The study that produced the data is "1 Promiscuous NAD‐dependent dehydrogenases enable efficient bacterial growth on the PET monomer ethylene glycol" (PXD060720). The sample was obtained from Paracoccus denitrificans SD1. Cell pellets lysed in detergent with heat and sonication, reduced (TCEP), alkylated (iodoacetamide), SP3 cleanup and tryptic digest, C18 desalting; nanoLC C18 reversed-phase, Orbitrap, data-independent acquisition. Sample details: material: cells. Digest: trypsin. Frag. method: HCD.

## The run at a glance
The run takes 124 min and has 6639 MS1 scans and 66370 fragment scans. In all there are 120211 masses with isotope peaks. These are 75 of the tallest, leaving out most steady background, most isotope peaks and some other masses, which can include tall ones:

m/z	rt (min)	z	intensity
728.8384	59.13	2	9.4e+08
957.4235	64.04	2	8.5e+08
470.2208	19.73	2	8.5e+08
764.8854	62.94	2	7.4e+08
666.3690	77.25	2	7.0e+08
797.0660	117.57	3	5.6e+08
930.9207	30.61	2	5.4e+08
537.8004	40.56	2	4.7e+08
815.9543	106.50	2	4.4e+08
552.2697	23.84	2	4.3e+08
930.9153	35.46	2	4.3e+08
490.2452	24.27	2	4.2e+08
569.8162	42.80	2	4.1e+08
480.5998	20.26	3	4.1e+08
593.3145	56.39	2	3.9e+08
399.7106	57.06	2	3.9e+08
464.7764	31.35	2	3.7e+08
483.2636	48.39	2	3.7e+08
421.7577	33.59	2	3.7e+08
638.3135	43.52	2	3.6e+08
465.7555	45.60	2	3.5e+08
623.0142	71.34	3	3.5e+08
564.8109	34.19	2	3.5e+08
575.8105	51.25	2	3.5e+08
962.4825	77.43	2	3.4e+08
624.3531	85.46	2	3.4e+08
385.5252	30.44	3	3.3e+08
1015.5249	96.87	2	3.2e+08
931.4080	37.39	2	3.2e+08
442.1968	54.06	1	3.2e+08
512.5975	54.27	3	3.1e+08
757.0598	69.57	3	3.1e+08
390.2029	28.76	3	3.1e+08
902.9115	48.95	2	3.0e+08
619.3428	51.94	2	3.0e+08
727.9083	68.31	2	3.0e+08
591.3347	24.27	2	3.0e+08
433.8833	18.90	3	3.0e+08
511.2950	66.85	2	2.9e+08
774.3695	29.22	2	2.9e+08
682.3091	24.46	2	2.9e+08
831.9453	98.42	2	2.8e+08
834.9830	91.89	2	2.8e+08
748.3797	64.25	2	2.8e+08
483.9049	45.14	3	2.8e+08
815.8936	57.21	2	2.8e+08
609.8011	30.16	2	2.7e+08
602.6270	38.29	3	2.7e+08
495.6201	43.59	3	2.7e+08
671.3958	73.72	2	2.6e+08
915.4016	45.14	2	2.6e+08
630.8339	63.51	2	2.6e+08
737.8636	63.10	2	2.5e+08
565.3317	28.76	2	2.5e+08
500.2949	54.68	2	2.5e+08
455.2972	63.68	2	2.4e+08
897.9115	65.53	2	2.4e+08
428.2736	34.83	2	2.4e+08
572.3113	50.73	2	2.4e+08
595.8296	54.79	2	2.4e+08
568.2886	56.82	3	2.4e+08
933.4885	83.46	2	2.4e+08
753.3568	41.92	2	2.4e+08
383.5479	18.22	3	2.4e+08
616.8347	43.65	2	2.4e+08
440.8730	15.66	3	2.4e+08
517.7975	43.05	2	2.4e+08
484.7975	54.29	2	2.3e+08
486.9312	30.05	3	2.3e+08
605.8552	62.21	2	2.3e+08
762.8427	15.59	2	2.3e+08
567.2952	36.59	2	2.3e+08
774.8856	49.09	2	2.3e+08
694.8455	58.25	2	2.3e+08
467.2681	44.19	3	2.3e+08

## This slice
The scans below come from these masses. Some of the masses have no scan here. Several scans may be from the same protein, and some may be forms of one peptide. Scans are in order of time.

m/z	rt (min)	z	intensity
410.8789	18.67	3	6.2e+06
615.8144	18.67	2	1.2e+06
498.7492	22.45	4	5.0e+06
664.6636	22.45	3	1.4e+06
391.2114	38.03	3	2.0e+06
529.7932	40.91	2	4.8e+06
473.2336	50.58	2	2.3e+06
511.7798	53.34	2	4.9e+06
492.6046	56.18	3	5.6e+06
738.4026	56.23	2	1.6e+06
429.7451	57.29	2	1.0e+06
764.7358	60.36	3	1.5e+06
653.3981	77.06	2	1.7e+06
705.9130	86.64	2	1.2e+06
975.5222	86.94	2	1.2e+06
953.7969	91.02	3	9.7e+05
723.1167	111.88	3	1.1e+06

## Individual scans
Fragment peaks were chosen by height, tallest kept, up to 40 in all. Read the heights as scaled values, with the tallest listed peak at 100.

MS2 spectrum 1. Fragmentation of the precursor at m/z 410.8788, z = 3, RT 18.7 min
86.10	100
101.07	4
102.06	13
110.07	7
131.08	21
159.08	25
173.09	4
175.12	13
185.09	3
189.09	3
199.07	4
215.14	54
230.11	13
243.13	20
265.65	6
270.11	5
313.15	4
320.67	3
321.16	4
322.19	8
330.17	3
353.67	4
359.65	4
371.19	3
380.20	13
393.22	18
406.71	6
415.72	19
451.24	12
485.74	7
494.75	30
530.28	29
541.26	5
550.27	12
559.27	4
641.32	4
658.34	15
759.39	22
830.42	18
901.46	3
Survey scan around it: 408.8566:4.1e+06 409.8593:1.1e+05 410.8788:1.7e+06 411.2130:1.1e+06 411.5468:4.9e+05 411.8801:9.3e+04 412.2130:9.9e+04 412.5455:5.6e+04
Peptide candidates:
1) LESAATQHAFR (confidence 0.99)
From: DUF3422 domain-containing protein (Pden_4042, A1B9B4)
Identified fragments:
imm L/I	86.10
a2	215.14
y9^2	494.75
y4	530.28
internal SA	159.08
y6	759.39
internal SA-28	131.08
b2	243.13
y7^2	415.72
y3	393.22
y7	830.42
y5	658.34
y6^2	380.20
y1	175.12
internal TQ	230.11
imm E	102.06
y8^2	451.24
y10-18^2	550.27
y2	322.19
y9-18^2	485.74
imm H	110.07
y4^2	265.65
y7-18^2	406.71
y5-17	641.32
y10^2	559.27
internal AT	173.09
y5-17^2	321.16
imm Q	101.07
y9^3	330.17
y8	901.46
y6-18^2	371.19

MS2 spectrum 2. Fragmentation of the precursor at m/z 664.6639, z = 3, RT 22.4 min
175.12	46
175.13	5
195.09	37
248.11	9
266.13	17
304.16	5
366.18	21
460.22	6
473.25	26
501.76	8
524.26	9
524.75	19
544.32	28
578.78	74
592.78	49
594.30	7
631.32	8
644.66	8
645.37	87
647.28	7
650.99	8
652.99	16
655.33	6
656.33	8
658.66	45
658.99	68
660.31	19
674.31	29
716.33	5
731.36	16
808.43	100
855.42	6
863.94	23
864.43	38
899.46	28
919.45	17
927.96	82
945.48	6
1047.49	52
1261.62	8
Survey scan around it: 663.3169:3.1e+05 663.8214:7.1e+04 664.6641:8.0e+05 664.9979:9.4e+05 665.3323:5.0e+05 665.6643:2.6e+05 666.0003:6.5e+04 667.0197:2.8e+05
Peptide candidates:
1) HGAPRPDTSAGHYTAQLGR (confidence 0.99)
From: DUF3422 domain-containing protein (Pden_4042, A1B9B4)
Identified fragments:
y7	808.43
y6	645.37
y18^2	927.96
prec-17^3	658.99
b11	1047.49
b12^2	592.78
y1	175.12
prec-18^3	658.66
y16^2+i	864.43
b2	195.09
b13^2	674.31
y17^2	899.46
y5	544.32
y8^2	473.25
y16^2	863.94
b7^2	366.18
b3	266.13
b7	731.36
b11^2	524.26
b3-18	248.11
y12	1261.62
y12^2	631.32
y9^2	501.76
y8	945.48
b9^2	460.22
y16-17^2	855.42
b14-17^2	716.33

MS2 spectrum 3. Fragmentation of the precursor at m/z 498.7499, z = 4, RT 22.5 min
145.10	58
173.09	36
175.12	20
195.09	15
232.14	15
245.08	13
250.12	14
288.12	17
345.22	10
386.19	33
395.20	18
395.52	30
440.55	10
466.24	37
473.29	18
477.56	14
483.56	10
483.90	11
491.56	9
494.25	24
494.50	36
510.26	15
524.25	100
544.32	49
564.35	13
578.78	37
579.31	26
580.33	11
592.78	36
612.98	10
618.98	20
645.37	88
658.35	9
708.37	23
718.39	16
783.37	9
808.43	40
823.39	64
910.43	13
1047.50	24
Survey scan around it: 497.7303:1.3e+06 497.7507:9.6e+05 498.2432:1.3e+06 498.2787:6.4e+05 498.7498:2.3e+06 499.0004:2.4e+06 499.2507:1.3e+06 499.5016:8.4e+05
Same neutral mass as scan 2, in a different charge state and at about the same time. Recurring here: scan 2's b2, b11, b11^2, b12^2, y1, y5, y6 and y7.
Peptide candidates:
1) HGAPRPDTSAGHYTAQLGR (confidence 0.99)
From: DUF3422 domain-containing protein (Pden_4042, A1B9B4)
Identified fragments:
b11^2	524.25
y6	645.37
y5	544.32
y7	808.43
prec-17^4	494.50
b12^2	592.78
b12^3	395.52
prec-18^4	494.25
b11	1047.50
y1	175.12
y18^3	618.98
y4	473.29
b2	195.09
y2	232.14
b14^3+i	483.90
b14^3	483.56
y3	345.22
Another precursor seems to contribute: TADELAYGR (2+), giving b2 173.09, b3 288.12, y3 395.20, y4 466.24, y6 708.37, y7 823.39

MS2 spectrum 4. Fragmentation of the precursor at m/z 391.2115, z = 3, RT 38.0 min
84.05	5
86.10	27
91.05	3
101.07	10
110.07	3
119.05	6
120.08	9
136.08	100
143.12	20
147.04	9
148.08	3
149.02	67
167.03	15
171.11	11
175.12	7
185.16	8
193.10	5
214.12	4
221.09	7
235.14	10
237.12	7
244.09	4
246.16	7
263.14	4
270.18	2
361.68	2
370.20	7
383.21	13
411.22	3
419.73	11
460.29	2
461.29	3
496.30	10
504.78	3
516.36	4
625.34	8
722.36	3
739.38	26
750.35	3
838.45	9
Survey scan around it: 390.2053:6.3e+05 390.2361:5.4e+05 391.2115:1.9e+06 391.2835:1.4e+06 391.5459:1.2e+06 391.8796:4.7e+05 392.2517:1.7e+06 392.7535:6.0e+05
Peptide candidates:
1) YGLVNELHAR (confidence 0.99)
From: DUF3422 domain-containing protein (Pden_4042, A1B9B4)
Identified fragments:
imm Y	136.08
imm L/I	86.10
y6	739.38
internal GL-28	143.12
y3	383.21
internal GL	171.11
y7^2	419.73
y4	496.30
y7	838.45
y5	625.34
b2	221.09
y6^2	370.20
y1	175.12
y2	246.16
a2	193.10
imm E-18	84.05
internal VN	214.12
internal NE	244.09
y9^2	504.78
y7-17^2	411.22
y6-17	722.36
imm H	110.07
y6-17^2	361.68
internal GLV	270.18

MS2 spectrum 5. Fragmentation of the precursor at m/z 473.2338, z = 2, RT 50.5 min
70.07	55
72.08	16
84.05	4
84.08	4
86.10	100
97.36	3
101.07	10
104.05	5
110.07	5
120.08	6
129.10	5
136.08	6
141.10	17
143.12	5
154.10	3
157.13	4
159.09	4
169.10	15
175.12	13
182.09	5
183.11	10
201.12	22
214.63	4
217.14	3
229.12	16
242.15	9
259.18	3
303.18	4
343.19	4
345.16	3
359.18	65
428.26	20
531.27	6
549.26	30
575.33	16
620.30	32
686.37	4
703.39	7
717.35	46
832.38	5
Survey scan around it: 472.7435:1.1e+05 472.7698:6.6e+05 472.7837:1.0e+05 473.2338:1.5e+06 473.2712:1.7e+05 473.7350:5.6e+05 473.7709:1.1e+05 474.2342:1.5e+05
Peptide candidates:
1) IDPAGWMR (confidence 0.99)
From: DUF3422 domain-containing protein (Pden_4042, A1B9B4)
Identified fragments:
imm L/I	86.10
y6^2	359.18
imm P	70.07
y6	717.35
y5	620.30
y4	549.26
a2	201.12
internal PA-28	141.10
b2	229.12
internal PA	169.10
y1	175.12
imm M	104.05
y7	832.38
imm W	159.09

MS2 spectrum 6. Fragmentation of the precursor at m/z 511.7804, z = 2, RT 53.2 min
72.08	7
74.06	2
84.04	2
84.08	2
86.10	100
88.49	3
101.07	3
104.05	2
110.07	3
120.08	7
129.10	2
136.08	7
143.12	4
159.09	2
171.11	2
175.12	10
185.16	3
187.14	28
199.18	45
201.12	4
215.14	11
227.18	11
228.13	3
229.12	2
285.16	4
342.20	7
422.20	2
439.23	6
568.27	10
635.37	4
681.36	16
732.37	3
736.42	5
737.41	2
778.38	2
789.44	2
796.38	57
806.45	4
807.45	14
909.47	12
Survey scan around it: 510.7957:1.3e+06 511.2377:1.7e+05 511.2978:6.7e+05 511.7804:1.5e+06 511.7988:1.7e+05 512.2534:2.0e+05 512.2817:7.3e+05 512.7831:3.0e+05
Peptide candidates:
1) LLDLETYR (confidence 0.99)
From: DUF3422 domain-containing protein (Pden_4042, A1B9B4)
Identified fragments:
imm L/I	86.10
y6	796.38
a2	199.18
y5	681.36
y7	909.47
b2	227.18
y4	568.27
y1	175.12
b3	342.20
imm Y	136.08
y3	439.23
internal LD-28	201.12
internal LD	229.12
imm T	74.06
y6-18	778.38
imm E-18	84.04
y3-17	422.20

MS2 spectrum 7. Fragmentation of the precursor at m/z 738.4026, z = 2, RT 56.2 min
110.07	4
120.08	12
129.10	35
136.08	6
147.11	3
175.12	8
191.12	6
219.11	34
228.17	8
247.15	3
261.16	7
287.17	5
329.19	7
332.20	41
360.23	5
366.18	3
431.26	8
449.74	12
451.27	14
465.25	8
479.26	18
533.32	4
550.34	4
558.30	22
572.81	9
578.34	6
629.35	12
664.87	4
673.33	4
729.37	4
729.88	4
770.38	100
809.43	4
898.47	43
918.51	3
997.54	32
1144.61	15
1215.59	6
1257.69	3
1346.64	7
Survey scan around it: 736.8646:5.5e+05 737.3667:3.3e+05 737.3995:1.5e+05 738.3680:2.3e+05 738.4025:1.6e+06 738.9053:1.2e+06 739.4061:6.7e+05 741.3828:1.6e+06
Peptide candidates:
1) FALFVKPDTQPGR (confidence 0.99)
From: DUF3422 domain-containing protein (Pden_4042, A1B9B4)
Identified fragments:
y7	770.38
y8	898.47
b3	332.20
b2	219.11
y9	997.54
y5	558.30
b4	479.26
y10	1144.61
a4	451.27
y11^2	629.35
imm F	120.08
y8^2	449.74
y10^2	572.81
internal ALFV	431.26
y1	175.12
internal VK	228.17
internal LF	261.16
y3	329.19
a2	191.12
b5	578.34
internal LFV	360.23
y12^2	664.87
a5	550.34
y6	673.33
y11	1257.69
internal FV	247.15
b8	918.51

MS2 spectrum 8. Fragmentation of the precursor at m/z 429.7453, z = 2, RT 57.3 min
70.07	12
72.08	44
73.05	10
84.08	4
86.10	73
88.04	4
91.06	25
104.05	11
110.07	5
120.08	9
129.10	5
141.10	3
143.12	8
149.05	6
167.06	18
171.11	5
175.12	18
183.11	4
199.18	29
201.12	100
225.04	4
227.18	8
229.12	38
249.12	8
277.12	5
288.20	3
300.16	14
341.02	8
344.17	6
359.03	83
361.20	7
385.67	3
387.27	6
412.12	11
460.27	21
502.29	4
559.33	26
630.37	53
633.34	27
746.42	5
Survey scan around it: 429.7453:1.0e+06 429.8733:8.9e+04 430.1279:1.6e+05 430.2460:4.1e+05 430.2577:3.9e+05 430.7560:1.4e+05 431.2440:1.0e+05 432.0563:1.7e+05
Peptide candidates:
1) DLAVVWR (confidence 0.99)
From: Transcriptional regulator, LysR family (Pden_0724, A1AZZ2)
Identified fragments:
a2	201.12
imm L/I	86.10
y5	630.37
imm V	72.08
b2	229.12
y4	559.33
y3	460.27
y1	175.12
b3	300.16
internal AV-28	143.12
y2	361.20
y2-17	344.17
internal AV	171.11
a1	88.04
Another precursor seems to contribute: LIMDVIR (2+), giving b2 227.18, y2 288.20, y3 387.27, y4 502.29, y5 633.34, y6 746.42

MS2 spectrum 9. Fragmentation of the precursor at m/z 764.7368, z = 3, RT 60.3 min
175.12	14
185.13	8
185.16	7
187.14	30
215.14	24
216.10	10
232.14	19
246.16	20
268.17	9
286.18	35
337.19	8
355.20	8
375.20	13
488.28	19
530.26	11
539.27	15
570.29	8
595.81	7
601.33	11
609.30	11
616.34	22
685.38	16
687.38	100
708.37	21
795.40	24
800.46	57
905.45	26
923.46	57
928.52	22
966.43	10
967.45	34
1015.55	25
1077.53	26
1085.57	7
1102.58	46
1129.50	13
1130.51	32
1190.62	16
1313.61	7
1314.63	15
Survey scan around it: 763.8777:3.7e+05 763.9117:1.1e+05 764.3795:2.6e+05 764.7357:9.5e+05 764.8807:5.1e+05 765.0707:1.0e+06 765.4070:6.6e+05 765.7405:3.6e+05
Peptide candidates:
1) AAETVHVSQPGLSSQIAQLEAR (confidence 0.99)
From: Transcriptional regulator, LysR family (Pden_0724, A1AZZ2)
Identified fragments:
y6	687.38
b9	923.46
y7	800.46
y10	1102.58
b11	1077.53
b9-18	905.45
y9	1015.55
b8	795.40
y8	928.52
y5	616.34
b7	708.37
y2	246.16
y4	488.28
b12	1190.62
y13^2	685.38
b11^2	539.27
y1	175.12
y3	375.20
b11-18^2	530.26
b6	609.30
internal SQ	216.10
internal PGL	268.17
internal IA	185.13
internal PGLSSQ	570.29
internal PGLS	355.20
y10-17	1085.57
b12^2	595.81
Another precursor seems to contribute: TIALYGDYTLADGR (2+), giving b2 215.14, y2 232.14, b3 286.18, y9 967.45, y10 1130.51, y12 1314.63

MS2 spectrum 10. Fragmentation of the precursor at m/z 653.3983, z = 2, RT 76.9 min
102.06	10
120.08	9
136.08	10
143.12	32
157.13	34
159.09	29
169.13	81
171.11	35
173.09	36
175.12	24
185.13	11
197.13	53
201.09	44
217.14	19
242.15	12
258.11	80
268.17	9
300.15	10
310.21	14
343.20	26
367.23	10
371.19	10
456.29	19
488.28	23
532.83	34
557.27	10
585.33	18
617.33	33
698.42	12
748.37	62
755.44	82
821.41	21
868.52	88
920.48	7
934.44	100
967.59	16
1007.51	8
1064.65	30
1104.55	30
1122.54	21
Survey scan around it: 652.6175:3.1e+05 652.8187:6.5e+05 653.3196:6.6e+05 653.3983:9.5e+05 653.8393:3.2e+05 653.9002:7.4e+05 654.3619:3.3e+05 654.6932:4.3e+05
Peptide candidates:
1) GLAPVLGIEPIAR (confidence 0.99)
From: Transcriptional regulator, LysR family (Pden_0724, A1AZZ2)
Identified fragments:
y8	868.52
y7	755.44
b2	171.11
y10^2	532.83
a2	143.12
y10	1064.65
y1	175.12
y4	456.29
y5	585.33
y9	967.59
internal PVL	310.21
y6	698.42
b3	242.15
internal PVLG	367.23
internal GIE	300.15
imm E	102.06
internal APV	268.17

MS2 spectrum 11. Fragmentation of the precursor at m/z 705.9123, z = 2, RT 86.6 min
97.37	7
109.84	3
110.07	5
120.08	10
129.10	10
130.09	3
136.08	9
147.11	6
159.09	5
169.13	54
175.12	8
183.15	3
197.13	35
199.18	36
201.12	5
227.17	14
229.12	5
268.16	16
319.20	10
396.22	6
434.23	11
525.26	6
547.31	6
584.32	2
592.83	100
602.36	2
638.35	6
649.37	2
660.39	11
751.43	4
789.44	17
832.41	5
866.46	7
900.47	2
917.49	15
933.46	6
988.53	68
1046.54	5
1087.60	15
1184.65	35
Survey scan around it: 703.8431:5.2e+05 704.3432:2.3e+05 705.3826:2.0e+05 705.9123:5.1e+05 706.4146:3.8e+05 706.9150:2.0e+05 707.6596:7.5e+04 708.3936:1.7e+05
Peptide candidates:
1) LLPVAQELIDTAK (confidence 0.99)
From: Transcriptional regulator, LysR family (Pden_0724, A1AZZ2)
Identified fragments:
y11^2	592.83
y9	988.53
internal PV-28	169.13
a2	199.18
internal PV	197.13
y11	1184.65
y7	789.44
internal PVA	268.16
y10	1087.60
y8	917.49
b2	227.17
y6	660.39
y4	434.23
y1-18	129.10
y3	319.20
y5	547.31
y1	147.11
internal PVAQEL	638.35
internal PVAQ	396.22
internal PVAQE	525.26
internal ID	229.12
y2-17	201.12
b7	751.43
y1-17	130.09
y11-17^2	584.32
y12^2	649.37
y8-17	900.47

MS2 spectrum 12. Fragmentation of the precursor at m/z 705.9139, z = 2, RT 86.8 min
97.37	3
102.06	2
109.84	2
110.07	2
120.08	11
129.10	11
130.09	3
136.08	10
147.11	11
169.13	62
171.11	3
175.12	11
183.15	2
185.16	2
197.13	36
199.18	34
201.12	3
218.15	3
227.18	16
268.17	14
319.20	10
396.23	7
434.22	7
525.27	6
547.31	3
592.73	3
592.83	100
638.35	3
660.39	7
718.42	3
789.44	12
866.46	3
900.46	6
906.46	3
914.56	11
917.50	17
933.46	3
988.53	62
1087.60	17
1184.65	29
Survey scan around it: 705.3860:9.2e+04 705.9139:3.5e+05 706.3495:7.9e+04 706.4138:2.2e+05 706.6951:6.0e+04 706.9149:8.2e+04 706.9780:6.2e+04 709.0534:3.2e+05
Same precursor as scan 11 and at about the same time. The peaks in common include scan 11's y5, y6, y7, y8, y9, y10, y11 and y11^2.
Peptide candidates:
1) LLPVAQELIDTAK (confidence 0.99)
From: Transcriptional regulator, LysR family (Pden_0724, A1AZZ2)
Identified fragments:
y11^2	592.83
internal PV-28	169.13
y9	988.53
internal PV	197.13
a2	199.18
y11	1184.65
y10	1087.60
y8	917.50
b2	227.18
internal PVA	268.17
y7	789.44
y1-18	129.10
y1	147.11
y3	319.20
y6	660.39
y4	434.22
internal PVAQ	396.23
internal PVAQE	525.27
y8-17	900.46
y1-17	130.09
y5	547.31
internal VA	171.11
internal PVAQEL	638.35
y2	218.15
y2-17	201.12
imm E	102.06

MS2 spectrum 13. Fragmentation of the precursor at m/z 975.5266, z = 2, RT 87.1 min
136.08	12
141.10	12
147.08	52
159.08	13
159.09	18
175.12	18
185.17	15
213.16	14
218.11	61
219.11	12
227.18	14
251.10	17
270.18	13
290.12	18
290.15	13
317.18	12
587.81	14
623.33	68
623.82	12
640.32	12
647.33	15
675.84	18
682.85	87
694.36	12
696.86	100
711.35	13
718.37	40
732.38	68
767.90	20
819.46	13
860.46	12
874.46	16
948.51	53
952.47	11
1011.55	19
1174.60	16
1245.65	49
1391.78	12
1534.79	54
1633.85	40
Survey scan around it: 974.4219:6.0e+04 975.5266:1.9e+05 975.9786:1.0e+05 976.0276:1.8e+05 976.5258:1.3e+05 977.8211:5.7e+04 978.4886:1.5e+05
Peptide candidates: unassigned

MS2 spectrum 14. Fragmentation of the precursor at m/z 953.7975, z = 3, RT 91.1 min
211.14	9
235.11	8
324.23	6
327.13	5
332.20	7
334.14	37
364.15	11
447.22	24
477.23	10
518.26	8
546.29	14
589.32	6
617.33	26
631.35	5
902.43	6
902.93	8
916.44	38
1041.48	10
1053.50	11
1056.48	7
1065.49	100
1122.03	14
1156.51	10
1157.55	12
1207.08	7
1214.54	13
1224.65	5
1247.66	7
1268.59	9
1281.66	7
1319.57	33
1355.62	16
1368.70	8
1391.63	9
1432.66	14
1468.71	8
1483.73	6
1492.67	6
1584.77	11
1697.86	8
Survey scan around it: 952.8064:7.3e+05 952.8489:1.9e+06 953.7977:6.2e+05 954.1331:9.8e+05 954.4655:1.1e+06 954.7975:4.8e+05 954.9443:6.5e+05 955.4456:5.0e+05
Peptide candidates:
1) DAFLVALPGGDTSFLSGSAHPESIEADR (confidence 0.90)
From: Transcriptional regulator, LysR family (Pden_0724, A1AZZ2)
Identified fragments:
y21^2	1065.49
y8	916.44
b3	334.14
b6	617.33
b4	447.22
y13	1355.62
b5	546.29
y22^2	1122.03
y23^2	1157.55
y9	1053.50
y12	1268.59
internal LP	211.14
y14	1468.71
y17^2+i	902.93
internal SF	235.11
y21-18^2	1056.48
internal AFL	332.20
y24^2	1207.08
y17^2	902.43
internal PGGD	327.13

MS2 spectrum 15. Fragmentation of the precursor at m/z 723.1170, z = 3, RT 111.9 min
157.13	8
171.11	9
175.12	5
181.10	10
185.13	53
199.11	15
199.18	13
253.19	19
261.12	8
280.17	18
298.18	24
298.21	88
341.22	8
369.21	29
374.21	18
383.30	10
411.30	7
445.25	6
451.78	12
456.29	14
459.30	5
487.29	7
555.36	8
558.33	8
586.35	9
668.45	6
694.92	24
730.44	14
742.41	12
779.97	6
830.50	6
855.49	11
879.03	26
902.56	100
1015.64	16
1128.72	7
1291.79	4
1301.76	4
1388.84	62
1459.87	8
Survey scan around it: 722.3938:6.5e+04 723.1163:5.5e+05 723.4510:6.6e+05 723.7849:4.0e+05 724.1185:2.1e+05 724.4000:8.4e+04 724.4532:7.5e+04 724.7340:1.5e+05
Peptide candidates:
1) LAIIPTVAPYLIPHLVPALR (confidence 0.99)
From: Transcriptional regulator, LysR family (Pden_0724, A1AZZ2)
Identified fragments:
y8	902.56
b3	298.21
y12	1388.84
b2	185.13
internal PTVA	369.21
y16^2	879.03
y12^2	694.92
internal PTV	298.18
internal PTV-18	280.17
internal PYL	374.21
y9	1015.64
internal PT	199.11
y13^2	730.44
y4	456.29
y8^2	451.78
internal PT-18	181.10
a4	383.30
internal VA	171.11
y5	555.36
y13	1459.87
a2	157.13
internal PY	261.12
internal PYLI	487.29
b4	411.30
y10	1128.72
internal APYL	445.25
y14^2	779.97
y15^2	830.50
y6	668.45
y1	175.12
y11	1291.79

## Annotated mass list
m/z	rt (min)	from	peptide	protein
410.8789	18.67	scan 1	LESAATQHAFR	DUF3422 domain-containing protein (A1B9B4)
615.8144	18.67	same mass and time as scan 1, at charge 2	LESAATQHAFR	DUF3422 domain-containing protein (A1B9B4)
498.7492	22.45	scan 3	HGAPRPDTSAGHYTAQLGR	DUF3422 domain-containing protein (A1B9B4)
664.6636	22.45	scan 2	HGAPRPDTSAGHYTAQLGR	DUF3422 domain-containing protein (A1B9B4)
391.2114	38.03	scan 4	YGLVNELHAR	DUF3422 domain-containing protein (A1B9B4)
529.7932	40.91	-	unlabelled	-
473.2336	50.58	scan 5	IDPAGWMR	DUF3422 domain-containing protein (A1B9B4)
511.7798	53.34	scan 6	LLDLETYR	DUF3422 domain-containing protein (A1B9B4)
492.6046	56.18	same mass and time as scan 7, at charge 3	FALFVKPDTQPGR	DUF3422 domain-containing protein (A1B9B4)
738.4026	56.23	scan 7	FALFVKPDTQPGR	DUF3422 domain-containing protein (A1B9B4)
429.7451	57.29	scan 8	DLAVVWR	Transcriptional regulator, LysR family (A1AZZ2)
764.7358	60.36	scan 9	AAETVHVSQPGLSSQIAQLEAR	Transcriptional regulator, LysR family (A1AZZ2)
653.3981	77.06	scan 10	GLAPVLGIEPIAR	Transcriptional regulator, LysR family (A1AZZ2)
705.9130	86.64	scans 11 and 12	LLPVAQELIDTAK	Transcriptional regulator, LysR family (A1AZZ2)
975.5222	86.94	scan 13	unlabelled	-
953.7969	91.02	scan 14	DAFLVALPGGDTSFLSGSAHPESIEADR	Transcriptional regulator, LysR family (A1AZZ2)
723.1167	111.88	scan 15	LAIIPTVAPYLIPHLVPALR	Transcriptional regulator, LysR family (A1AZZ2)

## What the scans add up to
- Scans 1, 2, 3, 4, 5, 6 and 7: 6 peptides of DUF3422 domain-containing protein (Pden_4042, A1B9B4). These scans cover residues 19-28, 69-87, 182-202, 210-217 and 269-279 of its 439 residues.
- Scans 8, 9, 10, 11, 12, 14 and 15: 6 peptides of Transcriptional regulator, LysR family (Pden_0724, A1AZZ2). These scans cover residues 23-44, 68-80, 99-118, 167-194, 271-277 and 295-307 of its 327 residues.